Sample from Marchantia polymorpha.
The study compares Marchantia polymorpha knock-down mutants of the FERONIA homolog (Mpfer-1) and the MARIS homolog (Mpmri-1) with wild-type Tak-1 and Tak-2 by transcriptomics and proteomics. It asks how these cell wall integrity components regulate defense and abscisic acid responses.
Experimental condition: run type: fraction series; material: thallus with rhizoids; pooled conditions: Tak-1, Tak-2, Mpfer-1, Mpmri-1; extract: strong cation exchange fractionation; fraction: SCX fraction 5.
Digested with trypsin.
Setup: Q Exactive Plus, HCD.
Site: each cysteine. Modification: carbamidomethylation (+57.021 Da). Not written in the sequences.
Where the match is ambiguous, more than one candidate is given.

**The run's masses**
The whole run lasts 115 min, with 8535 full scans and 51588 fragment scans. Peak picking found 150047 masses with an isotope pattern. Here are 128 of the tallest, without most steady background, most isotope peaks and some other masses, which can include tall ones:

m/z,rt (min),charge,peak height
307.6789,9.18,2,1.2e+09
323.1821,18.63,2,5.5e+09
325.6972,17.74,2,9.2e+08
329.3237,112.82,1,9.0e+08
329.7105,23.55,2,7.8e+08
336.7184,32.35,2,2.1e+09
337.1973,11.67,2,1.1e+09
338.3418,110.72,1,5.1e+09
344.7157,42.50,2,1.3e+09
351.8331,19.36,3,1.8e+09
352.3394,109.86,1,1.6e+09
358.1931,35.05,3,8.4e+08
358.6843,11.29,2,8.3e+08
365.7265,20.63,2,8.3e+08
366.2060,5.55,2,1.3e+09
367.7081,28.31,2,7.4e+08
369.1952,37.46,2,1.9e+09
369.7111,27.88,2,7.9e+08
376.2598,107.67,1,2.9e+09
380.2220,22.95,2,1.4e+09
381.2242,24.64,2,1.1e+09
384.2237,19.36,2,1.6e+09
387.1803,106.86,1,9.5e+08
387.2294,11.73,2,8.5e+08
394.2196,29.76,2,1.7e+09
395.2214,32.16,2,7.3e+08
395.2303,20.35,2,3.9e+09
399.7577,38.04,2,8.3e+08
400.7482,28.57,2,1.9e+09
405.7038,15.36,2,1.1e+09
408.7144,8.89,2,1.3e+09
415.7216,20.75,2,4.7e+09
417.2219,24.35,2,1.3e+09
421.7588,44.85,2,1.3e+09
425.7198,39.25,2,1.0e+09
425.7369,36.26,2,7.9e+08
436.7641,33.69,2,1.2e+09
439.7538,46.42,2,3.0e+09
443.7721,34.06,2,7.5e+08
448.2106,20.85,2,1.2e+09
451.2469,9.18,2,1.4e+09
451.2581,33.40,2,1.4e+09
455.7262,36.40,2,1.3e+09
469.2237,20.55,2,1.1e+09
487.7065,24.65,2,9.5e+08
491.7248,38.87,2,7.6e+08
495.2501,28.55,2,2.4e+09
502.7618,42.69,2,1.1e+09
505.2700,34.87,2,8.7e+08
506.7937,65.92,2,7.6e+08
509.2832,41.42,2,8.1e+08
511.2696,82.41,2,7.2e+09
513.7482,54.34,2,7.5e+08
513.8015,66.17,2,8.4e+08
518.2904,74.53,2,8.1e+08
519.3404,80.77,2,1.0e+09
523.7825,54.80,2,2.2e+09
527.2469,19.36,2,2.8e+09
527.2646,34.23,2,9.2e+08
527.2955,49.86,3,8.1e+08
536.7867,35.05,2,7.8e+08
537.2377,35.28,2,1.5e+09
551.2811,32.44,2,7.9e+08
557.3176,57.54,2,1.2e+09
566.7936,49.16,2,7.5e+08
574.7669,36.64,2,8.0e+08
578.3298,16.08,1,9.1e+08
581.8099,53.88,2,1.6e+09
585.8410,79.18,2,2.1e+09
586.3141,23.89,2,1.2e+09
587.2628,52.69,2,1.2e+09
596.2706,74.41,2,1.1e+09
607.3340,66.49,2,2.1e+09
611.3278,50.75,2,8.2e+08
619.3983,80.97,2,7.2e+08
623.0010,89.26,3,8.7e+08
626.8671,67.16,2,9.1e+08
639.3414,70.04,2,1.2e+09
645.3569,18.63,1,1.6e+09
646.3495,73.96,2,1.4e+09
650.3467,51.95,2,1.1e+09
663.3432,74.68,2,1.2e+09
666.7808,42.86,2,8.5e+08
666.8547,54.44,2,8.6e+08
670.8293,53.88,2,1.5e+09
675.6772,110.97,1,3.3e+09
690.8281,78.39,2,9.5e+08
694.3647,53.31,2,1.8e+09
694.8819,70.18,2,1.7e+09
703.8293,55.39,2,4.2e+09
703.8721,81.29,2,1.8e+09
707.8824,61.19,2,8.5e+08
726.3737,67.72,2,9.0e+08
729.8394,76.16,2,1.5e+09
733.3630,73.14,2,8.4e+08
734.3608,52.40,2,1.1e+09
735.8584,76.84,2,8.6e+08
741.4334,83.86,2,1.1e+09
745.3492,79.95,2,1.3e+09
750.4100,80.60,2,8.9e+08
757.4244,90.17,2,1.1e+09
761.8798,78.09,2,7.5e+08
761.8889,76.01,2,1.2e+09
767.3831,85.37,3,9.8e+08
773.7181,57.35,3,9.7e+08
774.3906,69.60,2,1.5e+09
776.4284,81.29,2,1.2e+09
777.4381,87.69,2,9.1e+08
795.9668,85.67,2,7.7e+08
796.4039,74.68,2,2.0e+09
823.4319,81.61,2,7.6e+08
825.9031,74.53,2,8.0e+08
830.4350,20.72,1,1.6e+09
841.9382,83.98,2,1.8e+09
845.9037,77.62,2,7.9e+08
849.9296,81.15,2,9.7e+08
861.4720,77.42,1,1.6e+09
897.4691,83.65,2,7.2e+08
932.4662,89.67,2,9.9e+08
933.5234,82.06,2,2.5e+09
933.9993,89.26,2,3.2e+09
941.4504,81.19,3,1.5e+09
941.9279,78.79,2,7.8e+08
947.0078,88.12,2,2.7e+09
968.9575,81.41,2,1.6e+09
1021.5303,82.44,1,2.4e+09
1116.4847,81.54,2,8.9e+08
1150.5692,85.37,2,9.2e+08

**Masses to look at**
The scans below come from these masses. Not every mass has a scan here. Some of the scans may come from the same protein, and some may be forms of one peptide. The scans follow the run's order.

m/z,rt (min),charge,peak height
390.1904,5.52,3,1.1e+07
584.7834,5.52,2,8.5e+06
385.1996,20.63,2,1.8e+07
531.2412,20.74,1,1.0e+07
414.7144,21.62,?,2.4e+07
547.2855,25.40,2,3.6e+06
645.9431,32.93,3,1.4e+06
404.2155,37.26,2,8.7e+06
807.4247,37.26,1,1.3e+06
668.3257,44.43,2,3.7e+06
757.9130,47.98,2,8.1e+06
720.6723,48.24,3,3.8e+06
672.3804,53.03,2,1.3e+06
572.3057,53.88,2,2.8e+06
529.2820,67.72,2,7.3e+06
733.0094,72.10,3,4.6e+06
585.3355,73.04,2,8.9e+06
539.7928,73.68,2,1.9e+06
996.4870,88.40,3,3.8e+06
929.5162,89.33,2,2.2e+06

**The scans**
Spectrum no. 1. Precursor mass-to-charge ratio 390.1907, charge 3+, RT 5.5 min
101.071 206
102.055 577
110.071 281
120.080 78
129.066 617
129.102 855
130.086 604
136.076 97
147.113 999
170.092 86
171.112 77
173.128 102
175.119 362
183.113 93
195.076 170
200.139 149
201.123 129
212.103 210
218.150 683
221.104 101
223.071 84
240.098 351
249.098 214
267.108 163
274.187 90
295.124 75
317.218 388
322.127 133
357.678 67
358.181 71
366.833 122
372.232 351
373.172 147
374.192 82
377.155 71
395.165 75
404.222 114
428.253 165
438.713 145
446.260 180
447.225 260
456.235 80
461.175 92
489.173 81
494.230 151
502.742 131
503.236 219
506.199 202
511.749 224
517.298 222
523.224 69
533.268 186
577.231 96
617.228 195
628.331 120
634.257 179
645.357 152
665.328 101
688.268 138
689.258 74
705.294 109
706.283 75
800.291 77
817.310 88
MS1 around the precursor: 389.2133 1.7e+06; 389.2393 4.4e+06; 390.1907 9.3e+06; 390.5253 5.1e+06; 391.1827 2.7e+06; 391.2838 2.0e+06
Rank 1: EQEHQAEVAK
Est. probability: 0.98
From: tRNA (guanine(26)-N(2))-dimethyltransferase (Mp_1g00640, A0AAF6AK08)
Fragment assignments:
m/z 147.113: y1
m/z 218.150: y2
m/z 317.218: y3
m/z 446.260: y4
m/z 517.298: y5
m/z 645.357: y6
m/z 456.235: y8^2
m/z 129.102: y1-18
m/z 130.086: y1-17
m/z 200.139: y2-18
m/z 201.123: y2-17
m/z 428.253: y4-18
m/z 628.331: y6-17
m/z 447.225: y8-18^2
m/z 511.749: y9-17^2
m/z 240.098: b2-18
m/z 506.199: b4-18
m/z 634.257: b5-18
m/z 705.294: b6-18
m/z 706.283: b6-17
m/z 102.055: a1
m/z 171.112: int. VA
m/z 249.098: int. EH-18
m/z 267.108: int. EH
m/z 377.155: int. QEH-18
m/z 395.165: int. QEH
m/z 523.224: int. QEHQ
m/z 101.071: imm(Q)
m/z 110.071: imm(H)

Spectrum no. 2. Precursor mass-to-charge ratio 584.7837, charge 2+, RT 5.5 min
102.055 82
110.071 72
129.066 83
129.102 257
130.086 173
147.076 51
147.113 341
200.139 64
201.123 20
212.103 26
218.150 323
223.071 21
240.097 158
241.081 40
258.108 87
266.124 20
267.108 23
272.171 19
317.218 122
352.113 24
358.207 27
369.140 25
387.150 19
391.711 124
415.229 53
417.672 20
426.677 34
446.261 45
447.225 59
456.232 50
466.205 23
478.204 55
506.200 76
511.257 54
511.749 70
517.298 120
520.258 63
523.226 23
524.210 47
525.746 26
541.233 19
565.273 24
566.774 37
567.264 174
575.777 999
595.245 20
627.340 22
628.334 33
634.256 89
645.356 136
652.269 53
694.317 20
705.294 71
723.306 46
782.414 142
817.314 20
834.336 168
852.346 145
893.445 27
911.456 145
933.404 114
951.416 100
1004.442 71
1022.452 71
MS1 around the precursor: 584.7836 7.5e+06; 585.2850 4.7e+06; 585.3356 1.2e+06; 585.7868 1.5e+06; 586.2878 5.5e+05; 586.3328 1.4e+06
Same neutral mass as scan 1, at another charge and at about the same time. Shared peaks include that scan's y1, y2, y3, y4, y5, y6 and y8^2.
Rank 1: EQEHQAEVAK
Est. probability: 0.99
From: tRNA (guanine(26)-N(2))-dimethyltransferase (Mp_1g00640, A0AAF6AK08)
Fragment assignments:
m/z 147.113: y1
m/z 218.150: y2
m/z 317.218: y3
m/z 446.261: y4
m/z 517.298: y5
m/z 645.356: y6
m/z 782.414: y7
m/z 391.711: y7^2
m/z 911.456: y8
m/z 456.232: y8^2
m/z 520.258: y9^2
m/z 258.108: b2
m/z 387.150: b3
m/z 524.210: b4
m/z 652.269: b5
m/z 723.306: b6
m/z 852.346: b7
m/z 426.677: b7^2
m/z 951.416: b8
m/z 1022.452: b9
m/z 129.102: y1-18
m/z 130.086: y1-17
m/z 200.139: y2-18
m/z 201.123: y2-17
m/z 627.340: y6-18
m/z 628.334: y6-17
m/z 893.445: y8-18
m/z 447.225: y8-18^2
m/z 511.257: y9-18^2
m/z 511.749: y9-17^2
m/z 240.097: b2-18
m/z 241.081: b2-17
m/z 369.140: b3-18
m/z 506.200: b4-18
m/z 634.256: b5-18
m/z 705.294: b6-18
m/z 834.336: b7-18
m/z 417.672: b7-18^2
m/z 933.404: b8-18
m/z 1004.442: b9-18
m/z 102.055: a1
m/z 575.777: precursor-18^2
m/z 266.124: int. HQ
m/z 267.108: int. EH
m/z 466.205: int. EHQA
m/z 523.226: int. QEHQ
m/z 110.071: imm(H)

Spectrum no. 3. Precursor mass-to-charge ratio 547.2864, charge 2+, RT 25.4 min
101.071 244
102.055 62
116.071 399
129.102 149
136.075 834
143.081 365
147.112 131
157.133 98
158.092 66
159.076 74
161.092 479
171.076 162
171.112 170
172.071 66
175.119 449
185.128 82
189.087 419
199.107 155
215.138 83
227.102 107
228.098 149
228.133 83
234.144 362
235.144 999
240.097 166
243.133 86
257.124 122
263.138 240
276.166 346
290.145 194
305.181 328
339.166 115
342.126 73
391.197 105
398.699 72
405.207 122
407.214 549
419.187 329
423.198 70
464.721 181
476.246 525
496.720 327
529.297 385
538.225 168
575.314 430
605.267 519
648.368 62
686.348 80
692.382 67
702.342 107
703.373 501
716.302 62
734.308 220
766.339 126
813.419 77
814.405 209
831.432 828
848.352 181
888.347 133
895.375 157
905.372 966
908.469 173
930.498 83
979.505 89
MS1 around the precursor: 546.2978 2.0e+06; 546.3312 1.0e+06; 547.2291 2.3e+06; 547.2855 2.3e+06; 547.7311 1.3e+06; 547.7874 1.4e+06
Rank 1: YVQQVAETR
Est. probability: 0.99
From: Beta-taxilin (AXG93_1154s1630, A0A176WRE8)
Fragment assignments:
m/z 175.119: y1
m/z 276.166: y2
m/z 405.207: y3
m/z 476.246: y4
m/z 575.314: y5
m/z 703.373: y6
m/z 831.432: y7
m/z 930.498: y8
m/z 263.138: b2
m/z 391.197: b3
m/z 158.092: y1-17
m/z 686.348: y6-17
m/z 813.419: y7-18
m/z 814.405: y7-17
m/z 407.214: y7-18^2
m/z 235.144: a2
m/z 171.112: int. VA
m/z 228.133: int. VQ
m/z 257.124: int. QQ
m/z 101.071: imm(Q)
m/z 102.055: imm(E)
m/z 136.075: imm(Y)
Probably mixed in: TPEDIDTM[Oxidation]R, charge 2, m/z 547.25; its peaks: b2 199.107, y3 423.198, y4 538.225, y6 766.339, y7 895.375

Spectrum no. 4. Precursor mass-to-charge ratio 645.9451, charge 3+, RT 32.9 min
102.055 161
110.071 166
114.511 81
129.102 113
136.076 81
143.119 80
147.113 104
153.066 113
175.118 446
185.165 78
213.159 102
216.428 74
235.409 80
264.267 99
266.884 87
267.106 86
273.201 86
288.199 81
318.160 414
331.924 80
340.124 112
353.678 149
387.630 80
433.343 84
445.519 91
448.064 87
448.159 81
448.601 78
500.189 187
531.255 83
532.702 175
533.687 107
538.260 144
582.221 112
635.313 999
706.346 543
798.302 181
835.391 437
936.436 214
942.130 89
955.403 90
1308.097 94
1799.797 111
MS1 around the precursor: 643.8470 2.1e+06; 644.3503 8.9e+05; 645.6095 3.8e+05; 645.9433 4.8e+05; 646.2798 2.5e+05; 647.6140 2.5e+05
Rank 1: SDHNQTDNSTEAPTFDR isolated at M+1
Est. probability: 0.99
From: THUMP domain-containing protein (AXG93_2338s1190, A0A176VHI3)
Fragment assignments:
m/z 175.118: y1
m/z 538.260: y4
m/z 635.313: y5
m/z 318.160: y5^2
m/z 706.346: y6
m/z 353.678: y6^2
m/z 835.391: y7
m/z 936.436: y8
m/z 340.124: b3
m/z 582.221: b5
m/z 798.302: b7
m/z 500.189: b9^2
m/z 448.159: b8-17^2
m/z 102.055: imm(E)
m/z 110.071: imm(H)

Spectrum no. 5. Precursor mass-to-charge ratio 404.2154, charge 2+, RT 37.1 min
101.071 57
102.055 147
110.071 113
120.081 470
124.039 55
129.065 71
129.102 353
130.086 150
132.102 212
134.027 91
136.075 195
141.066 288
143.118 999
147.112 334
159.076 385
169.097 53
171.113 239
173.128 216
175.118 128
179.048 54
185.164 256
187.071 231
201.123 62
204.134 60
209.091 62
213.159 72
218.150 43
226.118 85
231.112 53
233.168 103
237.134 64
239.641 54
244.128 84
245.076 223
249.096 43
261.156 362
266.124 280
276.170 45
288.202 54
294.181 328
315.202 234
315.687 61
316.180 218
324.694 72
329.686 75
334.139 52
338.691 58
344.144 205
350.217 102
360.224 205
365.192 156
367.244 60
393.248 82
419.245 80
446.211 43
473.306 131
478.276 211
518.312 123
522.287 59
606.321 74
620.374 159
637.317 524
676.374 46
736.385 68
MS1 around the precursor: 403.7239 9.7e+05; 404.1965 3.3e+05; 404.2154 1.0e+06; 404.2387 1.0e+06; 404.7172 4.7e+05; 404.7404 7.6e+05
Rank 1: AVDEVFK
Est. probability: 0.99
From: SM/Sec1-family protein (Mp_4g15500, A0AAF6BA78)
Fragment assignments:
m/z 147.112: y1
m/z 294.181: y2
m/z 393.248: y3
m/z 522.287: y4
m/z 637.317: y5
m/z 736.385: y6
m/z 171.113: b2
m/z 129.102: y1-18
m/z 130.086: y1-17
m/z 276.170: y2-18
m/z 143.118: a2
m/z 344.144: int. VDE
m/z 102.055: imm(E)
m/z 120.081: imm(F)

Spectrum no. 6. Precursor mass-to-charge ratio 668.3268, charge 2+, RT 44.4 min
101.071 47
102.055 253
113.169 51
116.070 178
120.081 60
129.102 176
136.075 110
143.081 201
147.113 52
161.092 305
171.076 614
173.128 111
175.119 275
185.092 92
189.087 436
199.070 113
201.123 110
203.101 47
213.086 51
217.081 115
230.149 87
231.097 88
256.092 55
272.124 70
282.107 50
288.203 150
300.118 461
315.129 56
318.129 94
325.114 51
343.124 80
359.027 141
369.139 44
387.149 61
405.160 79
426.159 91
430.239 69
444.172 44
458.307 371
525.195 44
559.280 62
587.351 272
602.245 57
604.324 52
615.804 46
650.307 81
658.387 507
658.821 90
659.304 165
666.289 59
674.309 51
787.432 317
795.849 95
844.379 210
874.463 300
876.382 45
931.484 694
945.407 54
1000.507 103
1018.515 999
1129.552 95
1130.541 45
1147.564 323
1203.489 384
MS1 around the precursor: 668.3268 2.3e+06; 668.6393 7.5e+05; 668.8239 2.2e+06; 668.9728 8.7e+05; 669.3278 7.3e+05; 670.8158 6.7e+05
Rank 1: STESGSEAEGLIR
Est. probability: 0.90
From: THUMP domain-containing protein (AXG93_2338s1190, A0A176VHI3)
Fragment assignments:
m/z 175.119: y1
m/z 288.203: y2
m/z 458.307: y4
m/z 587.351: y5
m/z 658.387: y6
m/z 787.432: y7
m/z 874.463: y8
m/z 931.484: y9
m/z 1018.515: y10
m/z 1147.564: y11
m/z 189.087: b2
m/z 318.129: b3
m/z 405.160: b4
m/z 1000.507: y10-18
m/z 1129.552: y11-18
m/z 1130.541: y11-17
m/z 615.804: y12-18^2
m/z 171.076: b2-18
m/z 300.118: b3-18
m/z 387.149: b4-18
m/z 444.172: b5-18
m/z 161.092: a2
m/z 199.070: int. ES-18
m/z 203.101: int. TE-28
m/z 213.086: int. TE-18
m/z 217.081: int. ES
m/z 231.097: int. TE
m/z 102.055: imm(E)

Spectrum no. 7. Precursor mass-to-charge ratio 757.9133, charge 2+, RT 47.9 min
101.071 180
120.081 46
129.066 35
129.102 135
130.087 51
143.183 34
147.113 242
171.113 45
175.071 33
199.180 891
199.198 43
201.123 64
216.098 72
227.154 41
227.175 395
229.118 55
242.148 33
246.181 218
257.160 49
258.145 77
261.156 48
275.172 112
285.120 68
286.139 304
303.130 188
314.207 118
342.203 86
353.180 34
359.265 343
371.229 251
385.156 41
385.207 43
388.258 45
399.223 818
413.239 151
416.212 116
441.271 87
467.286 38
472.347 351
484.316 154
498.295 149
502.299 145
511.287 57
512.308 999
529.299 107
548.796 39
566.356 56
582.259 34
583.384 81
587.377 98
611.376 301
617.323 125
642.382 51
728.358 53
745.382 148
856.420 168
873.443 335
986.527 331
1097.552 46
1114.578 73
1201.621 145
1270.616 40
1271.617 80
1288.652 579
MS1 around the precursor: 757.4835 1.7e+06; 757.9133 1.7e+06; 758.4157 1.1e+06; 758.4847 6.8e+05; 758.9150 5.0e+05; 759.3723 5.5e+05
Rank 1: LISSQIQQDNIQK
Est. probability: 0.99
From: SM/Sec1-family protein (Mp_4g15500, A0AAF6BA78)
Fragment assignments:
m/z 147.113: y1
m/z 275.172: y2
m/z 388.258: y3
m/z 502.299: y4
m/z 617.323: y5
m/z 745.382: y6
m/z 873.443: y7
m/z 986.527: y8
m/z 1114.578: y9
m/z 1201.621: y10
m/z 1288.652: y11
m/z 227.175: b2
m/z 314.207: b3
m/z 529.299: b5
m/z 642.382: b6
m/z 129.102: y1-18
m/z 130.087: y1-17
m/z 257.160: y2-18
m/z 258.145: y2-17
m/z 371.229: y3-17
m/z 728.358: y6-17
m/z 856.420: y7-17
m/z 1097.552: y9-17
m/z 548.796: y9-18^2
m/z 1271.617: y11-17
m/z 511.287: b5-18
m/z 199.180: a2
m/z 175.071: int. SS
m/z 201.123: int. IS
m/z 216.098: int. SQ
m/z 242.148: int. QI
m/z 285.120: int. SSQ-18
m/z 303.130: int. SSQ
m/z 416.212: int. ISSQ
m/z 101.071: imm(Q)

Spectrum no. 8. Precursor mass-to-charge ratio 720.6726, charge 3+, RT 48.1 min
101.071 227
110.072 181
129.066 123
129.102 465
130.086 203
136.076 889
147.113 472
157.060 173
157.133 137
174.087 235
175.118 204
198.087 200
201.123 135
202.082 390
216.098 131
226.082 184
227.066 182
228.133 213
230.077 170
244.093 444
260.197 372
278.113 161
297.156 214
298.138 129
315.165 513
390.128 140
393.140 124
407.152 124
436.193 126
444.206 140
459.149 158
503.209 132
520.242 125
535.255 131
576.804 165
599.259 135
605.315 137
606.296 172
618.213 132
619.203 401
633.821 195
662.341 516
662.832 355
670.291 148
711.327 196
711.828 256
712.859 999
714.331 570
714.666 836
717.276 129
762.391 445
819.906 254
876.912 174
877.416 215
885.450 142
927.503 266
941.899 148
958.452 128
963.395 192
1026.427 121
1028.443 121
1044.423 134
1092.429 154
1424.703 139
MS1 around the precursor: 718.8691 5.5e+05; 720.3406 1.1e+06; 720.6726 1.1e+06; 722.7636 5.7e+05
Rank 1: QDYNDVTGGGPQHQSVSELK isolated at M+1
Est. probability: 0.99
From: SM/Sec1-family protein (Mp_4g15500, A0AAF6BA78)
Fragment assignments:
m/z 147.113: y1
m/z 260.197: y2
m/z 927.503: y8
m/z 576.804: y10^2
m/z 605.315: y11^2
m/z 633.821: y12^2
m/z 662.341: y13^2
m/z 1424.703: y14
m/z 712.859: y14^2
m/z 762.391: y15^2
m/z 819.906: y16^2
m/z 958.452: y18^2
m/z 244.093: b2
m/z 407.152: b3
m/z 129.102: y1-18
m/z 130.086: y1-17
m/z 226.082: b2-18
m/z 227.066: b2-17
m/z 390.128: b3-17
m/z 618.213: b5-18
m/z 619.203: b5-17
m/z 717.276: b6-18
m/z 941.899: b18-17^2
m/z 101.071: a1
m/z 216.098: a2
m/z 714.331: precursor-18^3
m/z 714.666: precursor-17^3
m/z 201.123: int. VT
m/z 202.082: int. ND-28
m/z 230.077: int. ND
m/z 278.113: int. YN
m/z 297.156: int. QSV-18
m/z 315.165: int. QSV
m/z 393.140: int. DYN
m/z 110.072: imm(H)
m/z 136.076: imm(Y)

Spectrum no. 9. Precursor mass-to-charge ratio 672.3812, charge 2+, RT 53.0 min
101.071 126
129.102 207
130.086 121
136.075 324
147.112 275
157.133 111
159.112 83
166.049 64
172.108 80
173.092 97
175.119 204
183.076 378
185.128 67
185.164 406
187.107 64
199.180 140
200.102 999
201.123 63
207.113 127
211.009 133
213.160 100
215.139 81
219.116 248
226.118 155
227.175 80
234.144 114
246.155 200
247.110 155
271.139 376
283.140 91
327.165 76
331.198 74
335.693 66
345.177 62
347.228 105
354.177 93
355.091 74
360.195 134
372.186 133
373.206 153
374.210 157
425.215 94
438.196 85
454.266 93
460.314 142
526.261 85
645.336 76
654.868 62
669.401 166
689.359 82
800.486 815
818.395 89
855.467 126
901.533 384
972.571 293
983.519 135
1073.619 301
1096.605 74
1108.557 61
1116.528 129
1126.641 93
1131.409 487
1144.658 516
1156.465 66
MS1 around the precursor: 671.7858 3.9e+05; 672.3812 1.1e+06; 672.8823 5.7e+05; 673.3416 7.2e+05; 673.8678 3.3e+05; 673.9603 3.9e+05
Rank 1: AQATATPGSVILSK
Est. probability: 0.99
From: tRNA (guanine(26)-N(2))-dimethyltransferase (Mp_1g00640, A0AAF6AK08)
Fragment assignments:
m/z 147.112: y1
m/z 234.144: y2
m/z 347.228: y3
m/z 460.314: y4
m/z 800.486: y8
m/z 901.533: y9
m/z 972.571: y10
m/z 1073.619: y11
m/z 1144.658: y12
m/z 200.102: b2
m/z 271.139: b3
m/z 372.186: b4
m/z 129.102: y1-18
m/z 130.086: y1-17
m/z 1126.641: y12-18
m/z 183.076: b2-17
m/z 354.177: b4-18
m/z 425.215: b5-18
m/z 526.261: b6-18
m/z 172.108: a2
m/z 159.112: int. SV-28
m/z 173.092: int. AT
m/z 185.164: int. VI-28
m/z 187.107: int. SV
m/z 199.180: int. IL-28
m/z 201.123: int. LS
m/z 213.160: int. VI
m/z 227.175: int. IL
m/z 327.165: int. ATPG
m/z 345.177: int. ATAT
m/z 454.266: int. PGSVI
m/z 101.071: imm(Q)

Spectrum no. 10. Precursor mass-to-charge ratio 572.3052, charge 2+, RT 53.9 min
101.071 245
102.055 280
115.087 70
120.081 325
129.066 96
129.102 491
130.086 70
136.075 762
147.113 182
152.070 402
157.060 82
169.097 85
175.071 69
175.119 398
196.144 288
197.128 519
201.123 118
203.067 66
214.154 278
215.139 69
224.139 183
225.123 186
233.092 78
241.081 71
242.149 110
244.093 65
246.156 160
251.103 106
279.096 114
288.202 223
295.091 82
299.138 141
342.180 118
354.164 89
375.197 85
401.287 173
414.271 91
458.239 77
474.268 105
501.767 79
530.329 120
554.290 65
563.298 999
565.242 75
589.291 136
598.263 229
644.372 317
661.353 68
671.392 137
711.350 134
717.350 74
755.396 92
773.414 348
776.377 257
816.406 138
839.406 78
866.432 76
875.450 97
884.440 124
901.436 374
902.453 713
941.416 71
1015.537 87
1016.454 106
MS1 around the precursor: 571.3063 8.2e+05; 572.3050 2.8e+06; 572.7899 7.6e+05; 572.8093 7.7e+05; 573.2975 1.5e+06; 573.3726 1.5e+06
Rank 1: QLEENELLR
Est. probability: 0.99
From: Beta-taxilin (AXG93_1154s1630, A0A176WRE8)
Fragment assignments:
m/z 175.119: y1
m/z 288.202: y2
m/z 401.287: y3
m/z 530.329: y4
m/z 644.372: y5
m/z 773.414: y6
m/z 902.453: y7
m/z 1015.537: y8
m/z 242.149: b2
m/z 755.396: y6-18
m/z 884.440: y7-18
m/z 224.139: b2-18
m/z 225.123: b2-17
m/z 354.164: b3-17
m/z 101.071: a1
m/z 214.154: a2
m/z 563.298: precursor-18^2
m/z 102.055: imm(E)

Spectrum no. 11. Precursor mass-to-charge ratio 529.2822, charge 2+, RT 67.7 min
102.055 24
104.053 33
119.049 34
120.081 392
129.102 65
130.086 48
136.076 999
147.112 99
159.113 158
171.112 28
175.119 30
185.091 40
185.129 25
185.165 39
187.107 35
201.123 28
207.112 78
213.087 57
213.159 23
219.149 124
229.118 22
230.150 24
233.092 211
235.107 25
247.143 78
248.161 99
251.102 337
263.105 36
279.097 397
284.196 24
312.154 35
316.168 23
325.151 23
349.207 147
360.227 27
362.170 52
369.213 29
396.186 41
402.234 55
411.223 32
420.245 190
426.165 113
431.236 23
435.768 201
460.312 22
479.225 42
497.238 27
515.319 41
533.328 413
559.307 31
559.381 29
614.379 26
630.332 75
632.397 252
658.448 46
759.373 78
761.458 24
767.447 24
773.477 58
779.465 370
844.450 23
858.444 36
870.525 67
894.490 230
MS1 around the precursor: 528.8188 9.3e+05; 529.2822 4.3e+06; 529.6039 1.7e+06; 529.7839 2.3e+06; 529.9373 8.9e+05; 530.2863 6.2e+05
Rank 1: YDFVIATTK
Est. probability: 0.99
From: SM/Sec1-family protein (Mp_4g15500, A0AAF6BA78)
Fragment assignments:
m/z 147.112: y1
m/z 248.161: y2
m/z 349.207: y3
m/z 420.245: y4
m/z 533.328: y5
m/z 632.397: y6
m/z 779.465: y7
m/z 894.490: y8
m/z 279.097: b2
m/z 426.165: b3
m/z 129.102: y1-18
m/z 130.086: y1-17
m/z 230.150: y2-18
m/z 402.234: y4-18
m/z 515.319: y5-18
m/z 761.458: y7-18
m/z 251.102: a2
m/z 185.129: int. IA
m/z 185.165: int. VI-28
m/z 213.159: int. VI
m/z 219.149: int. FV-28
m/z 247.143: int. FV
m/z 284.196: int. VIA
m/z 360.227: int. FVI
m/z 362.170: int. DFV
m/z 120.081: imm(F)
m/z 136.076: imm(Y)
Probably mixed in: EAAAAMLAVEAQQQR, charge 3, m/z 529.60; its peaks: y1 175.119, y3 431.236, y5 630.332, y6 759.373, y7 858.444

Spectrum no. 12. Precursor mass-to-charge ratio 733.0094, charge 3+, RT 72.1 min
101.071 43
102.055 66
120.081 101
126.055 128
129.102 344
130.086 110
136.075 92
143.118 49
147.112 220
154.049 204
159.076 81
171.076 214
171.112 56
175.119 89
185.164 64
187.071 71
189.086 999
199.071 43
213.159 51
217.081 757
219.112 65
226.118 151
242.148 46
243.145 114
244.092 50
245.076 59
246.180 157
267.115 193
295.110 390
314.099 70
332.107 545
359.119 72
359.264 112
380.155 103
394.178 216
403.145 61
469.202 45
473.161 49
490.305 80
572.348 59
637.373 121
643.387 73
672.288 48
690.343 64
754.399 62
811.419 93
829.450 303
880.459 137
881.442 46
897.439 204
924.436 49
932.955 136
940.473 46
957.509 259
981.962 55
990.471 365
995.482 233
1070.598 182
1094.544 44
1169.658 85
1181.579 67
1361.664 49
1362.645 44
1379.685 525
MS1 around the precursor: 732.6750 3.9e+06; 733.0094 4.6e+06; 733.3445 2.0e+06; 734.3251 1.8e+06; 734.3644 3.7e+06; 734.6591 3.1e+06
Rank 1: SEDAGDNKPTSVDNEFMLVK isolated at M+1
Est. probability: 0.99
From: THUMP domain-containing protein (AXG93_2338s1190, A0A176VHI3)
Fragment assignments:
m/z 147.112: y1
m/z 246.180: y2
m/z 359.264: y3
m/z 490.305: y4
m/z 637.373: y5
m/z 880.459: y7
m/z 995.482: y8
m/z 1094.544: y9
m/z 1181.579: y10
m/z 1379.685: y12
m/z 690.343: y12^2
m/z 754.399: y13^2
m/z 811.419: y14^2
m/z 897.439: y16^2
m/z 932.955: y17^2
m/z 990.471: y18^2
m/z 217.081: b2
m/z 332.107: b3
m/z 403.145: b4
m/z 129.102: y1-18
m/z 130.086: y1-17
m/z 1361.664: y12-18
m/z 1362.645: y12-17
m/z 924.436: y17-17^2
m/z 981.962: y18-17^2
m/z 199.071: b2-18
m/z 314.099: b3-18
m/z 189.086: a2
m/z 159.076: int. DA-28
m/z 185.164: int. LV-28
m/z 187.071: int. DA
m/z 213.159: int. LV
m/z 243.145: int. NK
m/z 244.092: int. NE
m/z 245.076: int. ED
m/z 359.119: int. DNE
m/z 102.055: imm(E)
m/z 120.081: imm(F)

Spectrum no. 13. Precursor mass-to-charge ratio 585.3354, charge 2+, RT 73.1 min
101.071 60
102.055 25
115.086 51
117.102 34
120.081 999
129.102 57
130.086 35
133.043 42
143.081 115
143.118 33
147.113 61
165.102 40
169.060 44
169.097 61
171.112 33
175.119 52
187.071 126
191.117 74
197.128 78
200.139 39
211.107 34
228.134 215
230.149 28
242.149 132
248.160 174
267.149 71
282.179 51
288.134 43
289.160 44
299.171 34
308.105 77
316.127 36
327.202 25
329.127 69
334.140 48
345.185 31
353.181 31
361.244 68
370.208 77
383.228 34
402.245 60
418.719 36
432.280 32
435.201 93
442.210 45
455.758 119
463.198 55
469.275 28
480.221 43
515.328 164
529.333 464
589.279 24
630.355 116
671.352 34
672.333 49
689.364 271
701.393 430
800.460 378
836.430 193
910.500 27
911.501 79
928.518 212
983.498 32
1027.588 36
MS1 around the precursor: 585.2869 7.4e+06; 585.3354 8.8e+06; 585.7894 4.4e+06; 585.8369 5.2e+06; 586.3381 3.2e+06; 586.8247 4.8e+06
Rank 1: AAVQVADILNR
Est. probability: 0.99
From: SM/Sec1-family protein (Mp_4g15500, A0AAF6BA78)
Fragment assignments:
m/z 175.119: y1
m/z 289.160: y2
m/z 402.245: y3
m/z 515.328: y4
m/z 630.355: y5
m/z 701.393: y6
m/z 800.460: y7
m/z 928.518: y8
m/z 1027.588: y9
m/z 143.081: b2
m/z 242.149: b3
m/z 370.208: b4
m/z 469.275: b5
m/z 910.500: y8-18
m/z 911.501: y8-17
m/z 455.758: y8-18^2
m/z 353.181: b4-17
m/z 115.086: a2
m/z 299.171: int. AVQ
m/z 327.202: int. VQV
m/z 101.071: imm(Q)
Probably mixed in: EGFFCPAITK, charge 2, m/z 585.29; its peaks: y1 147.113, b2 187.071, y2 248.160, b3 334.140, y3 361.244, y4 432.280, y5 529.333, y6 689.364, y7 836.430, y8 983.498

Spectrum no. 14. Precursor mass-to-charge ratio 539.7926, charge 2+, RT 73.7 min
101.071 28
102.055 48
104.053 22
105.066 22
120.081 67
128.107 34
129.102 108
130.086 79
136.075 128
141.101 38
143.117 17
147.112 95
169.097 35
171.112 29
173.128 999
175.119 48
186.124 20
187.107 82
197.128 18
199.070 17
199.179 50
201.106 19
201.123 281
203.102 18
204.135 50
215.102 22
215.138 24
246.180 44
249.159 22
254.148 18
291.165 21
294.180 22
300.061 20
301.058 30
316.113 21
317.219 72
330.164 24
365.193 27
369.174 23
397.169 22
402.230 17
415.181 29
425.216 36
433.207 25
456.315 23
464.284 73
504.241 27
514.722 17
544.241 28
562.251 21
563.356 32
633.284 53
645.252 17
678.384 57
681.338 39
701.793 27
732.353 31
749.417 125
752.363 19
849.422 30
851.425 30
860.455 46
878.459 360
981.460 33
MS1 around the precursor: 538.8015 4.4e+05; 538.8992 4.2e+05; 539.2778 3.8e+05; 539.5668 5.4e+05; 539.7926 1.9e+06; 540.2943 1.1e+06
Rank 1: SIEADVFAVK
Est. probability: 0.99
From: Uncharacterized protein (AXG93_4295s1920, A0A176WDN3)
Fragment assignments:
m/z 147.112: y1
m/z 246.180: y2
m/z 317.219: y3
m/z 464.284: y4
m/z 563.356: y5
m/z 678.384: y6
m/z 749.417: y7
m/z 878.459: y8
m/z 201.123: b2
m/z 330.164: b3
m/z 129.102: y1-18
m/z 130.086: y1-17
m/z 860.455: y8-18
m/z 173.128: a2
m/z 143.117: int. AV-28
m/z 171.112: int. AV
m/z 187.107: int. DV-28
m/z 215.102: int. DV
m/z 316.113: int. EAD
m/z 415.181: int. EADV
m/z 433.207: int. ADVF
m/z 102.055: imm(E)
m/z 120.081: imm(F)

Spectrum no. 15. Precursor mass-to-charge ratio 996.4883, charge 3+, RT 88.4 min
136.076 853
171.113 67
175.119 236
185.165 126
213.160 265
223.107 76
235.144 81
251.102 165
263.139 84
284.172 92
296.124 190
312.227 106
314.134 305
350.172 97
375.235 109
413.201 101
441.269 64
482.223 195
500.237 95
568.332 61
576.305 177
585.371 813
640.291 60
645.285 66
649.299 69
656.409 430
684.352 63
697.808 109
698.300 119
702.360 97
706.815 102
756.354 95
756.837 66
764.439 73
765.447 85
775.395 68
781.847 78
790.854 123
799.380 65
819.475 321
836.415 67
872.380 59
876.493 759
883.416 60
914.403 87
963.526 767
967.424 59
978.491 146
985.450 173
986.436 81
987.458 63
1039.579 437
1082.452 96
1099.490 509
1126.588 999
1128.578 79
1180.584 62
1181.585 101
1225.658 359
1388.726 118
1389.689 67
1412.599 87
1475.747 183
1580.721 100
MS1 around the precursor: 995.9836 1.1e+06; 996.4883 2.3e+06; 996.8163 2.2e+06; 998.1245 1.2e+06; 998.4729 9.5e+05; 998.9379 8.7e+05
Rank 1: LVVEDQDDANPTDVSYVYSGYAPLSIR isolated at M+1
Est. probability: 0.99
From: SM/Sec1-family protein (Mp_4g15500, A0AAF6BA78)
Fragment assignments:
m/z 175.119: y1
m/z 375.235: y3
m/z 585.371: y5
m/z 656.409: y6
m/z 819.475: y7
m/z 876.493: y8
m/z 963.526: y9
m/z 1126.588: y10
m/z 1225.658: y11
m/z 1388.726: y12
m/z 1475.747: y13
m/z 213.160: b2
m/z 312.227: b3
m/z 441.269: b4
m/z 684.352: b6
m/z 799.380: b7
m/z 914.403: b8
m/z 985.450: b9
m/z 1099.490: b10
m/z 1412.599: b13
m/z 836.415: y15-18^2
m/z 967.424: b9-18
m/z 1082.452: b10-17
m/z 1580.721: b15-18
m/z 185.165: a2
m/z 223.107: int. SY-28
m/z 235.144: int. YV-28
m/z 251.102: int. SY
m/z 263.139: int. YV
m/z 296.124: int. PTD-18
m/z 314.134: int. PTD
m/z 350.172: int. VSY
m/z 413.201: int. PTDV
m/z 500.237: int. PTDVS
m/z 136.076: imm(Y)

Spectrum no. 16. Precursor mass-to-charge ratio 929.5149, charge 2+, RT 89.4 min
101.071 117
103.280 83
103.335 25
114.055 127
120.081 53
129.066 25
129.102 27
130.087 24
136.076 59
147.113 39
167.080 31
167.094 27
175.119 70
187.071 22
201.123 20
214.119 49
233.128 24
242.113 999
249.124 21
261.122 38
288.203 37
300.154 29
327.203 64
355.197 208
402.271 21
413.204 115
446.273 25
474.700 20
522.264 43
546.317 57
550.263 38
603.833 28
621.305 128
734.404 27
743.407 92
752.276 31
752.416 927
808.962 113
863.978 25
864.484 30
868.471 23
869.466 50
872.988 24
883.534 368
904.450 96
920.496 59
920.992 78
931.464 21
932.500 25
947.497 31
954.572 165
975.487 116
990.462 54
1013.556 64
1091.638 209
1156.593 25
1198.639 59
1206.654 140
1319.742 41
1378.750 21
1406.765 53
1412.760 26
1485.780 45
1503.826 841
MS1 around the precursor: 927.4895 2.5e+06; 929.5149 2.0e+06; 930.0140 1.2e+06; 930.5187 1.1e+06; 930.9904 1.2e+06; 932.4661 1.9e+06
Rank 1: [Acetyl]-AQIPSLDHAPINLSALR
Est. probability: 0.99
From: SM/Sec1-family protein (Mp_4g15500, A0AAF6BA78)
Fragment assignments:
m/z 175.119: y1
m/z 288.203: y2
m/z 446.273: y4
m/z 883.534: y8
m/z 954.572: y9
m/z 1091.638: y10
m/z 546.317: y10^2
m/z 1206.654: y11
m/z 603.833: y11^2
m/z 1319.742: y12
m/z 1406.765: y13
m/z 1503.826: y14
m/z 752.416: y14^2
m/z 808.962: y15^2
m/z 872.988: y16^2
m/z 114.055: b1
m/z 242.113: b2
m/z 355.197: b3
m/z 904.450: b8
m/z 975.487: b9
m/z 1412.760: b13
m/z 743.407: y14-18^2
m/z 863.978: y16-18^2
m/z 864.484: y16-17^2
m/z 214.119: a2
m/z 327.203: a3
m/z 947.497: a9
m/z 920.992: precursor-17^2
m/z 201.123: int. SL
m/z 413.204: int. PSLD
m/z 550.263: int. PSLDH
m/z 101.071: imm(Q)

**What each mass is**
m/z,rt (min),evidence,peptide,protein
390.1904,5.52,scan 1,EQEHQAEVAK,tRNA (guanine(26)-N(2))-dimethyltransferase (A0AAF6AK08)
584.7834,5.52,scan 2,EQEHQAEVAK,tRNA (guanine(26)-N(2))-dimethyltransferase (A0AAF6AK08)
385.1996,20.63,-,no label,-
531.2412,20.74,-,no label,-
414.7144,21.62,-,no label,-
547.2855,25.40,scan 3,YVQQVAETR,Beta-taxilin (A0A176WRE8)
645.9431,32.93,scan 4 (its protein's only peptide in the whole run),SDHNQTDNSTEAPTFDR isolated at M+1,THUMP domain-containing protein (A0A176VHI3) (rests on one peptide)
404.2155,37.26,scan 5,AVDEVFK,SM/Sec1-family protein (A0AAF6BA78)
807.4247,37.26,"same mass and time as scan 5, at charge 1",AVDEVFK,SM/Sec1-family protein (A0AAF6BA78)
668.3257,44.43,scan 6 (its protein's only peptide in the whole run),STESGSEAEGLIR,THUMP domain-containing protein (A0A176VHI3) (rests on one peptide)
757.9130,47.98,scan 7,LISSQIQQDNIQK,SM/Sec1-family protein (A0AAF6BA78)
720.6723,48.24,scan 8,QDYNDVTGGGPQHQSVSELK isolated at M+1,SM/Sec1-family protein (A0AAF6BA78)
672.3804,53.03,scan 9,AQATATPGSVILSK,tRNA (guanine(26)-N(2))-dimethyltransferase (A0AAF6AK08)
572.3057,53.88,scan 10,QLEENELLR,Beta-taxilin (A0A176WRE8)
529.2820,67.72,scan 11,YDFVIATTK,SM/Sec1-family protein (A0AAF6BA78)
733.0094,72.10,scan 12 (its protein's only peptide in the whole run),SEDAGDNKPTSVDNEFMLVK isolated at M+1,THUMP domain-containing protein (A0A176VHI3) (rests on one peptide)
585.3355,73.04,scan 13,AAVQVADILNR,SM/Sec1-family protein (A0AAF6BA78)
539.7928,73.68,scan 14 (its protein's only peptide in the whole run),SIEADVFAVK,Uncharacterized protein (A0A176WDN3) (rests on one peptide)
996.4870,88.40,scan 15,LVVEDQDDANPTDVSYVYSGYAPLSIR isolated at M+1,SM/Sec1-family protein (A0AAF6BA78)
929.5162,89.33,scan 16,[Acetyl]-AQIPSLDHAPINLSALR,SM/Sec1-family protein (A0AAF6BA78)

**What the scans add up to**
- Scans 1, 2 and 9: 2 peptides of tRNA (guanine(26)-N(2))-dimethyltransferase (Mp_1g00640, A0AAF6AK08). These scans cover residues 158-167 and 585-598 of its 686 residues.
- Scans 3 and 10: 2 peptides of Beta-taxilin (AXG93_1154s1630, A0A176WRE8). These scans cover residues 353-361 and 455-463 of its 739 residues.
- Scans 4, 6 and 12: 3 peptides of THUMP domain-containing protein (AXG93_2338s1190, A0A176VHI3). These scans cover residues 154-186 and 283-299 of its 375 residues.
- Scans 5, 7, 8, 11, 13, 15 and 16: 7 peptides of SM/Sec1-family protein (Mp_4g15500, A0AAF6BA78). These scans cover residues 2-18, 93-105, 198-208, 315-334, 466-492, 504-510 and 583-591 of its 606 residues.